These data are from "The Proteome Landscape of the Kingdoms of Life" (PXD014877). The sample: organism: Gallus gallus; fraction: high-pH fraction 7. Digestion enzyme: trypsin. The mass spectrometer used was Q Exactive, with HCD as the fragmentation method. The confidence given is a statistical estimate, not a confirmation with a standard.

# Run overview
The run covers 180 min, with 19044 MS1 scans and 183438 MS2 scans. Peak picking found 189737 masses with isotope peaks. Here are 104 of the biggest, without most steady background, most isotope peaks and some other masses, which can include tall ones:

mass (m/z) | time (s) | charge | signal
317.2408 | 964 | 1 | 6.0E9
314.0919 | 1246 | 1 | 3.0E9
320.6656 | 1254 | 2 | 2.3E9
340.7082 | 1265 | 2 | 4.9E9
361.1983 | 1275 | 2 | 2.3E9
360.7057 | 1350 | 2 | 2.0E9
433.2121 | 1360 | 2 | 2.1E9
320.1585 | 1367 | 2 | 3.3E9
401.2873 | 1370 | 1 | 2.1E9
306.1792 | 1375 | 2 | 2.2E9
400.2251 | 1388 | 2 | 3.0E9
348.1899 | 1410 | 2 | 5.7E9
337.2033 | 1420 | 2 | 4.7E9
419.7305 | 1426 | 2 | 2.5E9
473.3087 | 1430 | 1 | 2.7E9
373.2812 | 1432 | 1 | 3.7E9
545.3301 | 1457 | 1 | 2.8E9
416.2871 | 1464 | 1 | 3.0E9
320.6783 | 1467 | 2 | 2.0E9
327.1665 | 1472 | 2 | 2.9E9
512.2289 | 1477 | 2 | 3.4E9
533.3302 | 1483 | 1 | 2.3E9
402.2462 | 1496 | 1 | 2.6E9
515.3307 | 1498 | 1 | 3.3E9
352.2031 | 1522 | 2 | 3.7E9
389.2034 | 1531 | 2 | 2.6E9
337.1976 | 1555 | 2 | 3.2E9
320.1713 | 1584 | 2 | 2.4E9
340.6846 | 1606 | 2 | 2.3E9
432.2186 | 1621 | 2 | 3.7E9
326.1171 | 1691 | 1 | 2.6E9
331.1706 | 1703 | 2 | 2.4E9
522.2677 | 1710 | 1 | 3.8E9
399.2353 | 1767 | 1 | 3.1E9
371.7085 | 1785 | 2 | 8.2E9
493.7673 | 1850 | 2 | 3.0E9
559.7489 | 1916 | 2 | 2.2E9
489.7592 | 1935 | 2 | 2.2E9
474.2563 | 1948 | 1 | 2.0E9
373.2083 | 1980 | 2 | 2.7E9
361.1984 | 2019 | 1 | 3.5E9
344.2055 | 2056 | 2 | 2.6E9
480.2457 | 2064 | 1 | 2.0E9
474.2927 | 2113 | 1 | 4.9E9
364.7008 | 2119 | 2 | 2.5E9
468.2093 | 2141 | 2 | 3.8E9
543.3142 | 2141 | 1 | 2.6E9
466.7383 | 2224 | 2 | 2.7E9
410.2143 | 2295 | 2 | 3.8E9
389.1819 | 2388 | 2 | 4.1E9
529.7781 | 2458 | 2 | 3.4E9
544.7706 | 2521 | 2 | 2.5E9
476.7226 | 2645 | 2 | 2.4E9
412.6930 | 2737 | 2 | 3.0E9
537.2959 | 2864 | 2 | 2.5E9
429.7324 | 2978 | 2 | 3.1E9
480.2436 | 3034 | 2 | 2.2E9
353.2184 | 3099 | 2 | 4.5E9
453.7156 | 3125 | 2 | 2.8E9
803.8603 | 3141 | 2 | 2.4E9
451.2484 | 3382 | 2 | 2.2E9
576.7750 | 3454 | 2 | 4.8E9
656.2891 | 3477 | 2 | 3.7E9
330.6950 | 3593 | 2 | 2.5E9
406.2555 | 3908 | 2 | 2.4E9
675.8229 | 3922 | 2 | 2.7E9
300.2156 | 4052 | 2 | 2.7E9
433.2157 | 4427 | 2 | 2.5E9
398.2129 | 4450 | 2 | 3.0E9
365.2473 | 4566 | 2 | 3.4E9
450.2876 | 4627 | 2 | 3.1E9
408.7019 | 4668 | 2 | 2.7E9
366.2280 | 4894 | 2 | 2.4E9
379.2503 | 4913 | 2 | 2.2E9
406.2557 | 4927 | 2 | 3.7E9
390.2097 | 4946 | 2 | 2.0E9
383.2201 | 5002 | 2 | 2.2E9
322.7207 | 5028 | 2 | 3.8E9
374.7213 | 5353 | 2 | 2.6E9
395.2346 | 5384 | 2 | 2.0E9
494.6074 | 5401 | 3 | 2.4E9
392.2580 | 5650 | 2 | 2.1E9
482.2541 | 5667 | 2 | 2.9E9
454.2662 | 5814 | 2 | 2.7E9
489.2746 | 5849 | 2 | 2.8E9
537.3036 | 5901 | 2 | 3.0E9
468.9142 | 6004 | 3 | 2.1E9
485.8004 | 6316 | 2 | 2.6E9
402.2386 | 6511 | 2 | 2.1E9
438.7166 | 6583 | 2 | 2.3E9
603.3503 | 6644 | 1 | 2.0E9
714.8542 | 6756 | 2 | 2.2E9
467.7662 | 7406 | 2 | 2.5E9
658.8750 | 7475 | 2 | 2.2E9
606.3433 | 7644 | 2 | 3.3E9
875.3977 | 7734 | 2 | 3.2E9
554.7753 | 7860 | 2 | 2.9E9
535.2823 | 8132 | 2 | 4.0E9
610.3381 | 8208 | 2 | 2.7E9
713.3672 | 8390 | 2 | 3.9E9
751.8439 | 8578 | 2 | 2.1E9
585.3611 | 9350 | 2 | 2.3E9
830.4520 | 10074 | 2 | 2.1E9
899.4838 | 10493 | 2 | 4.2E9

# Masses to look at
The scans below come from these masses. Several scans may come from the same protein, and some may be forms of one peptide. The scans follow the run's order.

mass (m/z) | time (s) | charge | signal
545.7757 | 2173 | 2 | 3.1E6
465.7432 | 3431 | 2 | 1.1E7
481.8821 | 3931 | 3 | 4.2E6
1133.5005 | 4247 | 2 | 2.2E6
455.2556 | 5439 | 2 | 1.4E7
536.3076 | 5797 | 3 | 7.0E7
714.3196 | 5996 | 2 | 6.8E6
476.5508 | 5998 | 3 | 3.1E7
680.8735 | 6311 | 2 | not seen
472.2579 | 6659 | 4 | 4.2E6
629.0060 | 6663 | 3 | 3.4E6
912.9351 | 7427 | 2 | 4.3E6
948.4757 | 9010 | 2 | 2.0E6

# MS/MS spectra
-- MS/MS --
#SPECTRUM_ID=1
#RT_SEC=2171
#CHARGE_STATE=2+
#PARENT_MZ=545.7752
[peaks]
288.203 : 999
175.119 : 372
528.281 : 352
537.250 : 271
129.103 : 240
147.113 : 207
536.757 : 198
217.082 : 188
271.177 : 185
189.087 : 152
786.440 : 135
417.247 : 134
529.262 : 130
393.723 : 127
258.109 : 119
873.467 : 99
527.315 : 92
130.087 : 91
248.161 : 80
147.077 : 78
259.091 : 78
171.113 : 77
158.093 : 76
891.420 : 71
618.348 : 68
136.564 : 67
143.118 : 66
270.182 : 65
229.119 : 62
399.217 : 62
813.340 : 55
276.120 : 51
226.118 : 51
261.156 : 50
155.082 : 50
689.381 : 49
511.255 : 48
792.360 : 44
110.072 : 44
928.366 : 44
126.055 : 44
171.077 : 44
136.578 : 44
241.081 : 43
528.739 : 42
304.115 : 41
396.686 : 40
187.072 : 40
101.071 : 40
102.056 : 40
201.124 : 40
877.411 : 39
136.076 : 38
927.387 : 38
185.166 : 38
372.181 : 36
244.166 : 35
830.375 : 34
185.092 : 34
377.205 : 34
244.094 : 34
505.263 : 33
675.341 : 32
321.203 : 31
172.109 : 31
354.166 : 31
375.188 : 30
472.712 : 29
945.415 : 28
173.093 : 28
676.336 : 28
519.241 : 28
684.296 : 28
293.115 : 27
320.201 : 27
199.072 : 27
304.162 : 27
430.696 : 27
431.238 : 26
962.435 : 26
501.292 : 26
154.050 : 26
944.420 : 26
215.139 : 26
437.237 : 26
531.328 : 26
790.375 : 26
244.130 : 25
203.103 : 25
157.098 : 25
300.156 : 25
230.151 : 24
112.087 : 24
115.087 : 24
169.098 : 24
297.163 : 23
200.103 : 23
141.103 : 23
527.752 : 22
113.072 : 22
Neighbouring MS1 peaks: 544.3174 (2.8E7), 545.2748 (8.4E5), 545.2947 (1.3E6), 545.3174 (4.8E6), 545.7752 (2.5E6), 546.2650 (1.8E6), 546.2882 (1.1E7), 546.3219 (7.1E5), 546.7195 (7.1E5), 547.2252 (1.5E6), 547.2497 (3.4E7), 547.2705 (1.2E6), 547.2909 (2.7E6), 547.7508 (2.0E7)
Peptide matches:
1) SESPALQTEK picked at isotope +1, probability 0.95
Peaks accounted for: [(101.071, "imm(Q)"), (102.056, "imm(E)"), (129.103, "y1-H2O+"), (130.087, "y1-NH3+"), (147.113, "y1+"), (189.087, "a2+"), (199.072, "b2-H2O+"), (217.082, "b2+"), (276.120, "a3+"), (304.115, "b3+"), (377.205, "y3+"), (393.723, "y7++"), (437.237, "y8++"), (505.263, "y4+"), (536.757, "p-NH3++"), (618.348, "y5+"), (689.381, "y6+"), (786.440, "y7+"), (873.467, "y8+")]

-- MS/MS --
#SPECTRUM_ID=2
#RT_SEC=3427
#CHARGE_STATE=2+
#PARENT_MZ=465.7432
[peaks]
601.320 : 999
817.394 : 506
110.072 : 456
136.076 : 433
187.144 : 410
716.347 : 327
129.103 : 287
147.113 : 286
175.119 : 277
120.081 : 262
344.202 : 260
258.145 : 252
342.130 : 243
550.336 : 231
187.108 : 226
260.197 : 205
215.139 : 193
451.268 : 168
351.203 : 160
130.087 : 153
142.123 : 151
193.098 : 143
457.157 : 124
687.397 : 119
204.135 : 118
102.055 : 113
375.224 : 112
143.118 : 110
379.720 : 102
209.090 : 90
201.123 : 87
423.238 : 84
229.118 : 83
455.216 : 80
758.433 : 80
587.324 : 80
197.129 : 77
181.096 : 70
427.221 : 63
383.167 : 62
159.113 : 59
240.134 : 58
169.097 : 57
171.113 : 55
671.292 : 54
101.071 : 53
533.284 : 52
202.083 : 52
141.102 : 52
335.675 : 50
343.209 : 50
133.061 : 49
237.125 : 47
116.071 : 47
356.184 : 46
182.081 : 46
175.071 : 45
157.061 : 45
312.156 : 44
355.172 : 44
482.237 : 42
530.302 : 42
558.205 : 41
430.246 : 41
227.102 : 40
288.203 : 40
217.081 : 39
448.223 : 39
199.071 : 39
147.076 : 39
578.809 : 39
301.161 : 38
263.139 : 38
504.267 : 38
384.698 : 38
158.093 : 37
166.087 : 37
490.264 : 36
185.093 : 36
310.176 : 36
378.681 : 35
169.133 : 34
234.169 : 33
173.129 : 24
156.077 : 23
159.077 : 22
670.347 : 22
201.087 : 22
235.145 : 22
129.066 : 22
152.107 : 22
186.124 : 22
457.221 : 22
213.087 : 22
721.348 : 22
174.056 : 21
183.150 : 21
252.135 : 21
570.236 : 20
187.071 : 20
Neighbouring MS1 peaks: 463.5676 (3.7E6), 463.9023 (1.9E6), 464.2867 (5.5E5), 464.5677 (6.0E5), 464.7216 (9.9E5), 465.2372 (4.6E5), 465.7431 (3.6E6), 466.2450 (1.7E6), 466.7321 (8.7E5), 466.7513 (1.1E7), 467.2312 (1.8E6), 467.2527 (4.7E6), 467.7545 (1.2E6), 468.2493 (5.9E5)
Peptide matches:
1) ITDPEDLK, probability 0.95
Peaks accounted for: [(102.055, "imm(E)"), (129.103, "y1-H2O+"), (130.087, "y1-NH3+"), (147.113, "y1+"), (187.144, "a2+"), (197.129, "b2-H2O+"), (215.139, "b2+"), (260.197, "y2+"), (301.161, "y5++"), (312.156, "b3-H2O+"), (342.130, "internal DPE"), (375.224, "y3+"), (427.221, "b4+"), (455.216, "internal PEDL"), (457.157, "internal DPED"), (504.267, "y4+"), (601.320, "y5+"), (671.292, "b6+"), (716.347, "y6+"), (817.394, "y7+")]

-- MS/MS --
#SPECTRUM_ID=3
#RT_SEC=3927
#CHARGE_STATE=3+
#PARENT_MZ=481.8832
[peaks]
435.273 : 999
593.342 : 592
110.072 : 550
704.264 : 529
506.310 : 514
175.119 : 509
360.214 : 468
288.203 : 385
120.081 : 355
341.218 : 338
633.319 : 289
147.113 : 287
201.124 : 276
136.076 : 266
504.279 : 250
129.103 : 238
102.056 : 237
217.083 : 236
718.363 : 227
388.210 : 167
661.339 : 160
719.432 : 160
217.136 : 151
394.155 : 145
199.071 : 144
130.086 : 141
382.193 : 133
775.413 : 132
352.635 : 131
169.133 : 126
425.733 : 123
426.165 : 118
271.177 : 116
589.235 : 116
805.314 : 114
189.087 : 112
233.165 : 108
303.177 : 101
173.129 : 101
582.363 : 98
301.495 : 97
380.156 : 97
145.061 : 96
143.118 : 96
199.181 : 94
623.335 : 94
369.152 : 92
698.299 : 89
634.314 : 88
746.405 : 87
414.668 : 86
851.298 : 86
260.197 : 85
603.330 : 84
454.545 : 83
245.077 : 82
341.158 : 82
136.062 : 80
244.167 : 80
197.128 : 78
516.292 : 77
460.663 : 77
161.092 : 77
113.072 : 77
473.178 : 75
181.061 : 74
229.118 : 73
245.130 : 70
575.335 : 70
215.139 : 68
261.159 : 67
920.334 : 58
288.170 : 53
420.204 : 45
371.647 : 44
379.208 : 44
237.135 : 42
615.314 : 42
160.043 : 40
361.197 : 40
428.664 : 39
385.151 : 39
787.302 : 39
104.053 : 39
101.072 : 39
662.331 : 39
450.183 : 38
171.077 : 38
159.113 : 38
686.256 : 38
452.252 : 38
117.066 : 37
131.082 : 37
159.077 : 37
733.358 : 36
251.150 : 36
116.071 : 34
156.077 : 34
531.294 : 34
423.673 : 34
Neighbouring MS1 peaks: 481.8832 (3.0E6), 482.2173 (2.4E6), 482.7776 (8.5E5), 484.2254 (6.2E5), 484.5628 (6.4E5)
Peptide matches:
1) SGSHGYDM(+15.99)SAFIR, probability 0.99
Peaks accounted for: [(104.053, "imm(M)"), (110.072, "imm(H)"), (117.066, "a2+"), (120.081, "imm(F)"), (131.082, "internal SA-CO"), (136.076, "imm(Y)"), (145.061, "b2+"), (159.077, "internal SA"), (175.119, "y1+"), (233.165, "internal FI-CO"), (261.159, "internal FI"), (271.177, "y2-NH3+"), (288.170, "y5-H2O++"), (288.203, "y2+"), (341.158, "a4+"), (352.635, "b7++"), (369.152, "b4+"), (435.273, "y3+"), (460.663, "b9-H2O++"), (473.178, "internal HGYD"), (506.310, "y4+"), (575.335, "y5-H2O+"), (589.235, "b6+"), (593.342, "y5+"), (686.256, "b7-H2O+"), (704.264, "b7+"), (787.302, "b8-CH4SO+"), (851.298, "b8+")]
Probably co-isolated: LMHIQPPK [z=2] - y1+ 147.113, y2+ 244.167, b2+ 245.130, y3+ 341.218, b3+ 382.193, y5+ 582.363, b5+ 623.335

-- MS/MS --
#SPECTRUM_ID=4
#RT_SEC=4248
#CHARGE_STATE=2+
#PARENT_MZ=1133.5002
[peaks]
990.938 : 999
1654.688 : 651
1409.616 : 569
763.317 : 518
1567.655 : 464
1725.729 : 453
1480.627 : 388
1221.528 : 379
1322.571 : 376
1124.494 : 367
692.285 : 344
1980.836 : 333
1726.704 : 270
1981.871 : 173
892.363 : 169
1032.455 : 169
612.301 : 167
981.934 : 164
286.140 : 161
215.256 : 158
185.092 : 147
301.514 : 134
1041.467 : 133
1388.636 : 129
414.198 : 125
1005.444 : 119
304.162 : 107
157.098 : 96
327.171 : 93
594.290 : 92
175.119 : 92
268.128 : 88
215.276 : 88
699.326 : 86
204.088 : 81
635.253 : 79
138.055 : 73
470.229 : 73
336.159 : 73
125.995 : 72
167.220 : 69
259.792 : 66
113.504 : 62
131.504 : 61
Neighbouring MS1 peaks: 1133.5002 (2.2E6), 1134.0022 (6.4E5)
Peptide matches:
1) SPTPSAASSASTSELEAGSDEER, probability 0.99
Peaks accounted for: [(157.098, "a2+"), (175.119, "y1+"), (185.092, "b2+"), (268.128, "b3-H2O+"), (286.140, "b3+"), (304.162, "y2+"), (414.198, "internal PSAAS"), (470.229, "b5+"), (594.290, "b7-H2O+"), (612.301, "b7+"), (635.253, "y5+"), (692.285, "y6+"), (699.326, "b8+"), (763.317, "y7+"), (892.363, "y8+"), (981.934, "y20-H2O++"), (990.938, "y20++"), (1005.444, "y9+"), (1032.455, "y21-H2O++"), (1041.467, "y21++"), (1124.494, "p-H2O++"), (1221.528, "y11+"), (1322.571, "y12+"), (1409.616, "y13+"), (1480.627, "y14+"), (1567.655, "y15+"), (1654.688, "y16+"), (1725.729, "y17+"), (1980.836, "y20+")]

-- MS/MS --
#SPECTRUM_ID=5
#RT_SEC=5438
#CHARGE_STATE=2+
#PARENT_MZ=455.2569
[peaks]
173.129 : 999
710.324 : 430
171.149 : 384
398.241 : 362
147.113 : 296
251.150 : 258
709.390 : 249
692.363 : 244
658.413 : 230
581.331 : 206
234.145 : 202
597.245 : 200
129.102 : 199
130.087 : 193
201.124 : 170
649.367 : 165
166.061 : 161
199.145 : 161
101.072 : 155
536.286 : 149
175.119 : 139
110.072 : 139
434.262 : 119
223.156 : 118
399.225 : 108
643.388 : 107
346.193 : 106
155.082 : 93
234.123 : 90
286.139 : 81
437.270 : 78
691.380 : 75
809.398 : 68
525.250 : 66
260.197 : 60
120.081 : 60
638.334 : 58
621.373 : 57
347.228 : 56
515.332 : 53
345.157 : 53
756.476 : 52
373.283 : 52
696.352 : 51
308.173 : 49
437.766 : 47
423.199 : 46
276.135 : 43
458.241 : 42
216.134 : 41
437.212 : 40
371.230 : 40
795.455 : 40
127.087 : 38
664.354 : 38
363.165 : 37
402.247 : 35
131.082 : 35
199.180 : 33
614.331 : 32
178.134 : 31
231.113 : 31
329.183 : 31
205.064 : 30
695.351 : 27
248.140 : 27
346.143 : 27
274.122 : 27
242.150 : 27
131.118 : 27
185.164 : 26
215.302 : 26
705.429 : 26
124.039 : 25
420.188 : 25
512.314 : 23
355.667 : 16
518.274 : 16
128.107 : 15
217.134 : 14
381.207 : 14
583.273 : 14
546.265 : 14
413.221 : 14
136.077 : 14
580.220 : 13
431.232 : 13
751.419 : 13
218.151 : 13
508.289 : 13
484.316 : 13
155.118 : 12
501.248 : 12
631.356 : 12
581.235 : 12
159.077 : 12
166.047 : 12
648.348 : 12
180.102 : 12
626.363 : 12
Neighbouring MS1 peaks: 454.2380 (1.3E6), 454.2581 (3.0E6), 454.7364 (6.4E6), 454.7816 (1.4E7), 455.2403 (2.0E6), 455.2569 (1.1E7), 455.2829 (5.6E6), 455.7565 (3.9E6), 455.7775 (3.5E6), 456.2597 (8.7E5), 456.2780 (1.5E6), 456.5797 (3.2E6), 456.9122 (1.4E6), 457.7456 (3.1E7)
Peptide matches:
1) SLQFSISK, probability 0.99
Peaks accounted for: [(101.072, "imm(Q)"), (120.081, "imm(F)"), (129.102, "y1-H2O+"), (130.087, "y1-NH3+"), (147.113, "y1+"), (173.129, "a2+"), (201.124, "b2+"), (216.134, "y2-H2O+"), (234.145, "y2+"), (329.183, "b3+"), (345.157, "internal QFS-H2O"), (346.193, "y6-H2O++"), (347.228, "y3+"), (363.165, "internal QFS"), (434.262, "y4+"), (458.241, "b4-H2O+"), (581.331, "y5+"), (691.380, "y6-H2O+"), (692.363, "y6-NH3+"), (709.390, "y6+")]

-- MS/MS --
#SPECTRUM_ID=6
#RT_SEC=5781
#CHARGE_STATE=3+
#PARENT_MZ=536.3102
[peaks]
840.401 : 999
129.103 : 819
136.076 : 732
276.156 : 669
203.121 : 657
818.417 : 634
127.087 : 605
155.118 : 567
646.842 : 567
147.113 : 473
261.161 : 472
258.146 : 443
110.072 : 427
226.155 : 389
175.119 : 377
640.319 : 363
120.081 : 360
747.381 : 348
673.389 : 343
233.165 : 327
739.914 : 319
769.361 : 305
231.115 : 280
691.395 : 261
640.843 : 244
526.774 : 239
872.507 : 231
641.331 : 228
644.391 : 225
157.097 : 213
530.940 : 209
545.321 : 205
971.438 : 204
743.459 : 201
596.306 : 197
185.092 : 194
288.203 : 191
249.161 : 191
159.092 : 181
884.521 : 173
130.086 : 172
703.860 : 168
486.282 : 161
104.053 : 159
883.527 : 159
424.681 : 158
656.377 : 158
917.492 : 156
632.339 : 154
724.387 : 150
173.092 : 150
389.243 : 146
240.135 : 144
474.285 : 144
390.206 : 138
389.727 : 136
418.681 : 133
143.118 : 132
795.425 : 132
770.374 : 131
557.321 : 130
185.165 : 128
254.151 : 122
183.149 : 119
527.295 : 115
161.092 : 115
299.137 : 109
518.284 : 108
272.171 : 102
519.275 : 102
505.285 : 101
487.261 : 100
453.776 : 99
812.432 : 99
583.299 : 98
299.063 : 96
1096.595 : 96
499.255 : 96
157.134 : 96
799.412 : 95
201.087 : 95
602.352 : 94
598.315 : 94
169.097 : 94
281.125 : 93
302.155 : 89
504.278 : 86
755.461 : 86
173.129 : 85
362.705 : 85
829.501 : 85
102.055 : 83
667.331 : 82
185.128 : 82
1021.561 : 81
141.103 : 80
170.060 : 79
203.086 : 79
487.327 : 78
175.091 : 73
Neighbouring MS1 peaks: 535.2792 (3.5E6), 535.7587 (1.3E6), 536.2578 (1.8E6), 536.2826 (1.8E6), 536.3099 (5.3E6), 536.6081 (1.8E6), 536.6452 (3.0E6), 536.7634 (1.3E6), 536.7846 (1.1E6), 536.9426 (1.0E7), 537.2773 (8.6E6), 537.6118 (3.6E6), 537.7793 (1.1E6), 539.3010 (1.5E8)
Peptide matches:
1) KPPTK(+57.02)DPLADLNIK, probability 0.35
Peaks accounted for: [(129.103, "y1-H2O+"), (130.086, "y1-NH3+"), (147.113, "y1+"), (226.155, "b2+"), (362.705, "b6++"), (487.327, "y4+"), (602.352, "y5+"), (673.389, "y6+"), (691.395, "y12++"), (724.387, "b6+"), (739.914, "y13++"), (883.527, "y8+")]

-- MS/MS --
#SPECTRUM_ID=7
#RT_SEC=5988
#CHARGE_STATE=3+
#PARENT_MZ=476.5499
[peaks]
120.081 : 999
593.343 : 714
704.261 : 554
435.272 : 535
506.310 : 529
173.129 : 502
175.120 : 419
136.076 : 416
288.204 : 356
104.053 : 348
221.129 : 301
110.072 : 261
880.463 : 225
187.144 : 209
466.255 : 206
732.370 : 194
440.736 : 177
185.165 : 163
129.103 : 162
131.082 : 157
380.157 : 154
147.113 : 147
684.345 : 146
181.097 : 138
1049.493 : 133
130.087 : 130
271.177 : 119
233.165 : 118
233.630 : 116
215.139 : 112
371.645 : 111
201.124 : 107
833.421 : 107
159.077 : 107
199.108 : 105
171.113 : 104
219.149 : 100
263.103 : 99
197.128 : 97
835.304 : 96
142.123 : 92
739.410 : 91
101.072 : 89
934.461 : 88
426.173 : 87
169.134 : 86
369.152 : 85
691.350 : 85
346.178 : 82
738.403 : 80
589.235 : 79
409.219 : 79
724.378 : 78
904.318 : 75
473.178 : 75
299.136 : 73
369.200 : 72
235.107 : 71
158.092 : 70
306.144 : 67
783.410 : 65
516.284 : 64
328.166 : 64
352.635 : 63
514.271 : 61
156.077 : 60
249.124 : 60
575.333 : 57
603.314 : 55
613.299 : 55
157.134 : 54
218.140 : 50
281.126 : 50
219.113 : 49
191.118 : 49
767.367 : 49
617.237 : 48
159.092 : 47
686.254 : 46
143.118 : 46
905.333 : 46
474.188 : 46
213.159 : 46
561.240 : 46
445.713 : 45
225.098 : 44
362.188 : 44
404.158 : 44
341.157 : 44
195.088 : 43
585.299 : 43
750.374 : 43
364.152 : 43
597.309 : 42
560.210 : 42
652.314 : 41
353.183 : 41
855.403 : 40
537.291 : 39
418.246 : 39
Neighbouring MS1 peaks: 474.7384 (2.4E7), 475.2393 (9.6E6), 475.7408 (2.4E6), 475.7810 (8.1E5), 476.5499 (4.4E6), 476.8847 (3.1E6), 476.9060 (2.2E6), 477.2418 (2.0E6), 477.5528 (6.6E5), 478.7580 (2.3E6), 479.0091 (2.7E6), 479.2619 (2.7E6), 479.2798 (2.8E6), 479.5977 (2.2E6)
Against scan 3, the neutral mass is about 16.00 Da lighter. Shared peaks include that scan's b6+, b7+, b7++, y1+, y2+, y3+, y4+ and y5+. Shifted by that mass: that scan's b8+ to 835.304.
Peptide matches:
1) SGSHGYDMSAFIR, probability 0.99
Peaks accounted for: [(104.053, "imm(M)"), (110.072, "imm(H)"), (120.081, "imm(F)"), (131.082, "internal SA-CO"), (136.076, "imm(Y)"), (158.092, "y1-NH3+"), (159.077, "internal SA"), (175.120, "y1+"), (191.118, "internal AF-CO"), (195.088, "internal HG"), (218.140, "y3++"), (219.113, "internal AF"), (225.098, "internal SH"), (271.177, "y2-NH3+"), (288.204, "y2+"), (306.144, "internal SAF"), (341.157, "a4+"), (352.635, "b7++"), (369.152, "b4+"), (418.246, "y3-NH3+"), (426.173, "b5+"), (435.272, "y3+"), (473.178, "internal HGYD"), (506.310, "y4+"), (561.240, "a6+"), (575.333, "y5-H2O+"), (589.235, "b6+"), (593.343, "y5+"), (686.254, "b7-H2O+"), (704.261, "b7+"), (724.378, "y6+"), (835.304, "b8+"), (904.318, "b9-H2O+")]

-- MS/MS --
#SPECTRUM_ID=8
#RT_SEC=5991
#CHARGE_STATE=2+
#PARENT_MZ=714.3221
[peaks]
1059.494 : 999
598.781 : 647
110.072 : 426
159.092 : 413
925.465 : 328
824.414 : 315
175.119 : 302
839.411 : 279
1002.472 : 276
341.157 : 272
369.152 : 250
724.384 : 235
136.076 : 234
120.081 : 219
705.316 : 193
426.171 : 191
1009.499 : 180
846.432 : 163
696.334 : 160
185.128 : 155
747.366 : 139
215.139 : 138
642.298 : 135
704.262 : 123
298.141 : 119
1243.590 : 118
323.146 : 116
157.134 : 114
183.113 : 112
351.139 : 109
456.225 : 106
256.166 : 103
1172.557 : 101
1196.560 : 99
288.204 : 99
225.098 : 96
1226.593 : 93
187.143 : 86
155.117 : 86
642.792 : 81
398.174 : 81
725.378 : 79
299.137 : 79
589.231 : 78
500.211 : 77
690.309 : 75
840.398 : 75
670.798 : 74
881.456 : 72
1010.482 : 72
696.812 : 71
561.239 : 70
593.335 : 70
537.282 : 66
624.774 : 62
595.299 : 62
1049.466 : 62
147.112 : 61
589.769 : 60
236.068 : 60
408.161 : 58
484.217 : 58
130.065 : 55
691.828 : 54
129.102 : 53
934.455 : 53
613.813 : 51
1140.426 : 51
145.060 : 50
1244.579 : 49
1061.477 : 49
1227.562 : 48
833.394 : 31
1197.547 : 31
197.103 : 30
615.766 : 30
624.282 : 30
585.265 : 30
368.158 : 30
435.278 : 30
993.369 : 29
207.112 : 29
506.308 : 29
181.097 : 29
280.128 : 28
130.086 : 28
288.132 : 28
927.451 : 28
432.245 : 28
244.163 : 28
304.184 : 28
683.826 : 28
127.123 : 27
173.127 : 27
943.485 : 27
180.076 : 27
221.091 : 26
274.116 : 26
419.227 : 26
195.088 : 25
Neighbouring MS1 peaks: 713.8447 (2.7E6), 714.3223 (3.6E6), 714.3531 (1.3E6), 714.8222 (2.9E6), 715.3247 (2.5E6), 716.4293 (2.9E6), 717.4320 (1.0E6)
The same neutral mass as scan 7, at another charge and at about the same time. The peaks in common include scan 7's b6+, b7+, y1+, y2+, y3+, y4+, y5+ and y6+.
Peptide matches:
1) SGSHGYDMSAFIR, probability 0.99
Peaks accounted for: [(110.072, "imm(H)"), (120.081, "imm(F)"), (136.076, "imm(Y)"), (145.060, "b2+"), (175.119, "y1+"), (195.088, "internal HG"), (197.103, "internal SH-CO"), (221.091, "internal GY"), (225.098, "internal SH"), (288.204, "y2+"), (341.157, "a4+"), (351.139, "b4-H2O+"), (369.152, "b4+"), (408.161, "b5-H2O+"), (419.227, "internal SAFI"), (426.171, "b5+"), (435.278, "y3+"), (506.308, "y4+"), (561.239, "a6+"), (589.231, "b6+"), (589.769, "y10-H2O++"), (593.335, "y5+"), (598.781, "y10++"), (642.298, "y11++"), (670.798, "y12++"), (704.262, "b7+"), (705.316, "p-H2O++"), (724.384, "y6+"), (839.411, "y7+"), (993.369, "b10+"), (1002.472, "y8+"), (1059.494, "y9+"), (1140.426, "b11+"), (1196.560, "y10+")]

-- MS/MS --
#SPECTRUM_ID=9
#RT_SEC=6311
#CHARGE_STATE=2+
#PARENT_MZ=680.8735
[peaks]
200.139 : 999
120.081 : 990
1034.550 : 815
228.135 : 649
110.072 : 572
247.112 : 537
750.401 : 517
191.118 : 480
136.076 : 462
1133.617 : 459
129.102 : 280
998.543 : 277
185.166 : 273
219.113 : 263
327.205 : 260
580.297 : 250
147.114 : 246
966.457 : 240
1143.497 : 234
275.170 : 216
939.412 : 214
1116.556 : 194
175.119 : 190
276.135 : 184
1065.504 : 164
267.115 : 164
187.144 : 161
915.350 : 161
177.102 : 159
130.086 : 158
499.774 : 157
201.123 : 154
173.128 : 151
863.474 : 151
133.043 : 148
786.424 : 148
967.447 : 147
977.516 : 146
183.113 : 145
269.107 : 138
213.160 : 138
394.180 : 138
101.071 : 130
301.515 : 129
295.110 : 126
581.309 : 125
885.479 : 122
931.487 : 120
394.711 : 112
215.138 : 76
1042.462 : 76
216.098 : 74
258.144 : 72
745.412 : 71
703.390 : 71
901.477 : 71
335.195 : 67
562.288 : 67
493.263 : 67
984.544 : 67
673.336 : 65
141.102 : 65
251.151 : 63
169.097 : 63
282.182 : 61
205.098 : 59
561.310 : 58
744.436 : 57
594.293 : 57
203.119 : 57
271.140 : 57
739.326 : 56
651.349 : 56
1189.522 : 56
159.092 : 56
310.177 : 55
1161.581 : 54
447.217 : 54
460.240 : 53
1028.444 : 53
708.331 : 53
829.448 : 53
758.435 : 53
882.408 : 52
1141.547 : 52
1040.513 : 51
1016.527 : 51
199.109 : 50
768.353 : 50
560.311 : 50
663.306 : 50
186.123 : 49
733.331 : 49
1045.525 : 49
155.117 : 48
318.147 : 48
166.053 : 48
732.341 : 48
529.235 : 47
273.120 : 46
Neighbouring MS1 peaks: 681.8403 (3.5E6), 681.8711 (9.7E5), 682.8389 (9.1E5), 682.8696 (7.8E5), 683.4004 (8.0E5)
Peptide matches:
1) NLVGNLGISGTTSK, probability 0.99
Peaks accounted for: [(129.102, "y1-H2O+"), (130.086, "y1-NH3+"), (147.114, "y1+"), (200.139, "a2+"), (228.135, "b2+"), (258.144, "internal GIS"), (271.140, "internal VGN"), (310.177, "b3-NH3+"), (327.205, "b3+"), (335.195, "y3+"), (493.263, "y5+"), (562.288, "y6-H2O+"), (580.297, "y6+"), (651.349, "b7-NH3+"), (750.401, "y8+"), (863.474, "y9+"), (977.516, "y10+"), (1016.527, "y11-H2O+"), (1034.550, "y11+"), (1133.617, "y12+")]

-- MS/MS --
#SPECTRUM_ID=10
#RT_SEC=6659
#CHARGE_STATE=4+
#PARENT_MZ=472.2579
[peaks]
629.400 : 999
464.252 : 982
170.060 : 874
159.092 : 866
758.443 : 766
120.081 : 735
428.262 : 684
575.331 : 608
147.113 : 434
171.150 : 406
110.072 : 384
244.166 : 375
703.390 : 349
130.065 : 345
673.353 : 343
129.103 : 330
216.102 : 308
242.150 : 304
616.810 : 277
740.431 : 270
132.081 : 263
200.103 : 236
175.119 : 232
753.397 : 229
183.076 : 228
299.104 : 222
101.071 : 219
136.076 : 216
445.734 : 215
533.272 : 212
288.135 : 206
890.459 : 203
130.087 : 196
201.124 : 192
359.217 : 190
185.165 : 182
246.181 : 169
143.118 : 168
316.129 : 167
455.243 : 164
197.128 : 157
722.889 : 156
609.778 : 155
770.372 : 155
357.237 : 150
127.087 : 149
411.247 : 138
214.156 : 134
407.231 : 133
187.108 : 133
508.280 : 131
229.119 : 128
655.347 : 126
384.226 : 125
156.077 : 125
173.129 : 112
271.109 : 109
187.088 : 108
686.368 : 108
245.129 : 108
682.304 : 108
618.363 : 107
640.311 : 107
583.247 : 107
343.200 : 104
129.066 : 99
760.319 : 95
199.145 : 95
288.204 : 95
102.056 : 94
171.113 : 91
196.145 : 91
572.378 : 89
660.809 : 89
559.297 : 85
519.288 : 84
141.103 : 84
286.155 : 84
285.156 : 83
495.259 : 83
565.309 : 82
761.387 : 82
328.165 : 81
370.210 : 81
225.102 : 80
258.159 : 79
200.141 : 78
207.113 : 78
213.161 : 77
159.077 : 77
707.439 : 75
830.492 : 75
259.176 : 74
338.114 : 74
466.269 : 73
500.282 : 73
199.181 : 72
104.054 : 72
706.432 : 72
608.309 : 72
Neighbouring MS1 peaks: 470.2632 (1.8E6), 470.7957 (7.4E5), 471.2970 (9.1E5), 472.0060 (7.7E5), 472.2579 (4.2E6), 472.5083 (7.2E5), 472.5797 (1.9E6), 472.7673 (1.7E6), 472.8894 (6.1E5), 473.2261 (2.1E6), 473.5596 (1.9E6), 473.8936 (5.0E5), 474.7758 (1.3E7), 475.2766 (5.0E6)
Peptide matches:
1) AQQIVLDNLHLNDHVR picked at isotope +1, probability 0.90
Peaks accounted for: [(101.071, "imm(Q)"), (110.072, "imm(H)"), (175.119, "y1+"), (183.076, "b2-NH3+"), (200.103, "b2+"), (328.165, "b3+"), (411.247, "y3+"), (445.734, "y7++"), (559.297, "y9++"), (616.810, "y10++"), (640.311, "y5+"), (673.353, "y11++"), (722.889, "y12++"), (753.397, "y6+"), (890.459, "y7+")]

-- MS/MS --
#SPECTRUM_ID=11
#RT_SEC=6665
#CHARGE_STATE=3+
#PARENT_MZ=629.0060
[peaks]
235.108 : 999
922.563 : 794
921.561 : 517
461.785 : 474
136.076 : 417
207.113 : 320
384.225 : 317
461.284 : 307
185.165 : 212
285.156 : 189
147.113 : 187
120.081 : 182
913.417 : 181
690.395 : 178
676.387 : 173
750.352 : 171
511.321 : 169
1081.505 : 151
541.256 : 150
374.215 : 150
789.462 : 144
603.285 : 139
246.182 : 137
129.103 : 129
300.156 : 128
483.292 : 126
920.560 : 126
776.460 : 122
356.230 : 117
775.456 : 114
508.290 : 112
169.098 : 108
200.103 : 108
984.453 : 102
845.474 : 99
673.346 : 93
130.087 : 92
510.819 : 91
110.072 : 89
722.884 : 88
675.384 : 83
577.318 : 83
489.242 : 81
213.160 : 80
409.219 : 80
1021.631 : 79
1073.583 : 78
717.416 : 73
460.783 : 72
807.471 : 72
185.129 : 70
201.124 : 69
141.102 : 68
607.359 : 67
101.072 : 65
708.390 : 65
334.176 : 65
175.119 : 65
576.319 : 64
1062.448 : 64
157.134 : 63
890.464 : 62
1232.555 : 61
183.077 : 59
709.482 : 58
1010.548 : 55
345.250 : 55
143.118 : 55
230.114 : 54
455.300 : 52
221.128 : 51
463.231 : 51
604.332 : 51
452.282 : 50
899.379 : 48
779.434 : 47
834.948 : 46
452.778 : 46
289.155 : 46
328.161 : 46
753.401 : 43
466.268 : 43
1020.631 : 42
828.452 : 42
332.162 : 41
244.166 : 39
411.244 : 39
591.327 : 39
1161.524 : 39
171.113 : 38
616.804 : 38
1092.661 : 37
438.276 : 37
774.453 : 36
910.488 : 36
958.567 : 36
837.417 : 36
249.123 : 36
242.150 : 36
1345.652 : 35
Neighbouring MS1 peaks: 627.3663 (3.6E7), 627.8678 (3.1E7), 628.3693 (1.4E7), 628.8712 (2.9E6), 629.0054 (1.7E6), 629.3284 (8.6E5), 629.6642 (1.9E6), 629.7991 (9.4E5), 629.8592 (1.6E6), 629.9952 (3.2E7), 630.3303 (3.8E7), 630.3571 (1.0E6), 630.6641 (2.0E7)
Peptide matches:
1) AQQIVLDNLHLNDHVR, probability 0.90
Peaks accounted for: [(101.072, "imm(Q)"), (110.072, "imm(H)"), (175.119, "y1+"), (183.077, "b2-NH3+"), (200.103, "b2+"), (328.161, "b3+"), (411.244, "y3+"), (616.804, "y10++"), (673.346, "y11++"), (722.884, "y12++"), (753.401, "y6+"), (779.434, "y13++"), (834.948, "y14-NH3++"), (890.464, "y7+")]

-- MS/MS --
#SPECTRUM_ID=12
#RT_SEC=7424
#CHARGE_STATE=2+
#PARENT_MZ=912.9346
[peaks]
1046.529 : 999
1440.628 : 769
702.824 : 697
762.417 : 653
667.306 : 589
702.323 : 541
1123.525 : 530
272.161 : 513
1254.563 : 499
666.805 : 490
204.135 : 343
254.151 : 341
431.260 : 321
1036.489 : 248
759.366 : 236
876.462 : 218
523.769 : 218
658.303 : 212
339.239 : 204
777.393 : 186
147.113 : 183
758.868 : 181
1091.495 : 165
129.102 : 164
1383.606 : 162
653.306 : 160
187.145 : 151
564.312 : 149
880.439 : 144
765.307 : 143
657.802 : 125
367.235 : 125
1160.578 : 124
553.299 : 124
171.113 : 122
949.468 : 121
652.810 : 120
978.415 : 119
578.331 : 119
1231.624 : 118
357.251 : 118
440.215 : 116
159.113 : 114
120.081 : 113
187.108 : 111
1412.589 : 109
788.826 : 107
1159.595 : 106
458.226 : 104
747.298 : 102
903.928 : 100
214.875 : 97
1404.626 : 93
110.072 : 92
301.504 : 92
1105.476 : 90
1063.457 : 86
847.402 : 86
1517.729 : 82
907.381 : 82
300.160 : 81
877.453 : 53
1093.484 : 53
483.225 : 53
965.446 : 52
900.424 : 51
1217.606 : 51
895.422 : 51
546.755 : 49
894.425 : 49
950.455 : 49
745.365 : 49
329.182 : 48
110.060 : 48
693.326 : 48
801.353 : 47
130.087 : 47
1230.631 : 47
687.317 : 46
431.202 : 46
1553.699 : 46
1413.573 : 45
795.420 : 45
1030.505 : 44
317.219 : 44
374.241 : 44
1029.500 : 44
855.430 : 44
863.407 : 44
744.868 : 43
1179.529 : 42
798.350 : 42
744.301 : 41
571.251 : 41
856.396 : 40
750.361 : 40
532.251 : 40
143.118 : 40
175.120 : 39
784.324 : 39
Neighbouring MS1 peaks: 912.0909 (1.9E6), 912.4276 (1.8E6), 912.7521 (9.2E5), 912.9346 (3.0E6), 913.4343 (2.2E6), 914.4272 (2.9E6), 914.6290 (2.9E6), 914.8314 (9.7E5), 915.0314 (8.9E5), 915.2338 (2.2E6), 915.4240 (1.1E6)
Peptide matches:
1) IGTIGEMSC(+57.02)NPSFGGIGK, probability 0.99
Peaks accounted for: [(120.081, "imm(F)"), (129.102, "y1-H2O+"), (130.087, "y1-NH3+"), (143.118, "a2+"), (147.113, "y1+"), (171.113, "b2+"), (187.108, "y2-NH3+"), (204.135, "y2+"), (254.151, "b3-H2O+"), (272.161, "b3+"), (317.219, "y3+"), (329.182, "internal GTIG"), (367.235, "b4-H2O+"), (374.241, "y4+"), (431.260, "y5+"), (553.299, "b6-H2O+"), (578.331, "y6+"), (762.417, "y8+"), (856.396, "y17++"), (876.462, "y9+"), (903.928, "p-H2O++"), (1036.489, "y10+"), (1063.457, "b10+"), (1123.525, "y11+"), (1254.563, "y12+"), (1383.606, "y13+"), (1440.628, "y14+"), (1553.699, "y15+")]

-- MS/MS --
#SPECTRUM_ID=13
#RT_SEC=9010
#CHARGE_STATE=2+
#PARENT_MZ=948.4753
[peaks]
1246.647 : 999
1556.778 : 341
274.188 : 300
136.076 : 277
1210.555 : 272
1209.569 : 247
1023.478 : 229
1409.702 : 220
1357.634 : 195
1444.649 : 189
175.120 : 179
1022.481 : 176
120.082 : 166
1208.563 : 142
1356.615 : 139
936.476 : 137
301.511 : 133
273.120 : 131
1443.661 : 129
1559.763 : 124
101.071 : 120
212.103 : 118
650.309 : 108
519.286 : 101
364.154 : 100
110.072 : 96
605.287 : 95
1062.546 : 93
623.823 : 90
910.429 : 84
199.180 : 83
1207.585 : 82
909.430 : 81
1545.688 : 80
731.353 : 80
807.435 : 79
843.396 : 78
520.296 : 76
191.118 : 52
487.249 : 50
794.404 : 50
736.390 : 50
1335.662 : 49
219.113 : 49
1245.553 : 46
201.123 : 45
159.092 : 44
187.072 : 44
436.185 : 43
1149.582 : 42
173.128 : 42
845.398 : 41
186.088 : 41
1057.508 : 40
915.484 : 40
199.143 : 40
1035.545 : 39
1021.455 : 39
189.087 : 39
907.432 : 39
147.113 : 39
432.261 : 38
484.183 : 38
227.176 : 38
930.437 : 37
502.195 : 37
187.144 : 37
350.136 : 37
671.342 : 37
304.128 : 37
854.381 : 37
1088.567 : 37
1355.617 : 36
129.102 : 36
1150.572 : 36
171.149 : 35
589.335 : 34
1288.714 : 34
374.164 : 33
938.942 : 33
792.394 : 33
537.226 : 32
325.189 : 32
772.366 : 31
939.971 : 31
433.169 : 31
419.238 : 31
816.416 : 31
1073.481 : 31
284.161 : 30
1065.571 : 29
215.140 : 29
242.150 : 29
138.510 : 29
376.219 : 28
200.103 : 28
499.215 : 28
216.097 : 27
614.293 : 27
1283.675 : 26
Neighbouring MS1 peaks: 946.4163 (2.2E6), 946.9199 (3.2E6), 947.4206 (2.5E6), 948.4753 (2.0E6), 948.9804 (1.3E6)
Peptide matches:
1) LTSGQYPNVEAFSLDVR, probability 0.99
Peaks accounted for: [(101.071, "imm(Q)"), (120.082, "imm(F)"), (136.076, "imm(Y)"), (175.120, "y1+"), (187.144, "a2+"), (215.140, "b2+"), (273.120, "internal SGQ"), (274.188, "y2+"), (284.161, "b3-H2O+"), (374.164, "internal TSGQ"), (436.185, "internal SGQY"), (487.249, "b5+"), (589.335, "y5+"), (623.823, "y11++"), (650.309, "b6+"), (736.390, "y6+"), (807.435, "y7+"), (843.396, "b8-H2O+"), (936.476, "y8+"), (939.971, "p-NH3++"), (1035.545, "y9+"), (1149.582, "y10+"), (1246.647, "y11+"), (1409.702, "y12+")]

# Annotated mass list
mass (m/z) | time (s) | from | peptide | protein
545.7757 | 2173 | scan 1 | SESPALQTEK picked at isotope +1 | BAZ2B
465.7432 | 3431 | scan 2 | ITDPEDLK | BAZ2B (or a close relative)
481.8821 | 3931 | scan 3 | SGSHGYDM(+15.99)SAFIR | SNAP91
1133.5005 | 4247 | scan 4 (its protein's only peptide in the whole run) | SPTPSAASSASTSELEAGSDEER | SSH1 (rests on one peptide)
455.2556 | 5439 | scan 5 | SLQFSISK | MTO1
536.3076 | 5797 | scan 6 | KPPTK(+57.02)DPLADLNIK (only a guess) | SNAP91, if the peptide is right
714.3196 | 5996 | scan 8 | SGSHGYDMSAFIR | SNAP91
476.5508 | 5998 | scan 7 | SGSHGYDMSAFIR | SNAP91
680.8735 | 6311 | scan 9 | NLVGNLGISGTTSK | SNAP91
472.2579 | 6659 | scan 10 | AQQIVLDNLHLNDHVR picked at isotope +1 | MTO1
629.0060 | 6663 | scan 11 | AQQIVLDNLHLNDHVR | MTO1
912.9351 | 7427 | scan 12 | IGTIGEMSC(+57.02)NPSFGGIGK | MTO1
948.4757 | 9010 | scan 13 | LTSGQYPNVEAFSLDVR | BAZ2B

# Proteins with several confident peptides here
- Scans 1, 2 and 13: 3 peptides of Bromodomain adjacent to zinc finger domain protein 2B (BAZ2B, A0A8V0Y905). These scans cover residues 1636-1645, 1679-1686 and 2105-2121 of its 2159 residues. 1 of the peptides could also come from a close relative.
- Scans 3, 7, 8 and 9: 2 peptides of Clathrin coat assembly protein AP180 (SNAP91, A0A8V0XH50). These scans cover residues 280-292 and 924-937 of its 1068 residues. Scan 6 may belong here too.
- Scans 5, 10, 11 and 12: 3 peptides of 5-taurinomethyluridine-[tRNA] synthase subunit MTO1, mitochondrial (MTO1, A0A1D5PM29). These scans cover residues 62-79, 284-299 and 513-520 of its 701 residues.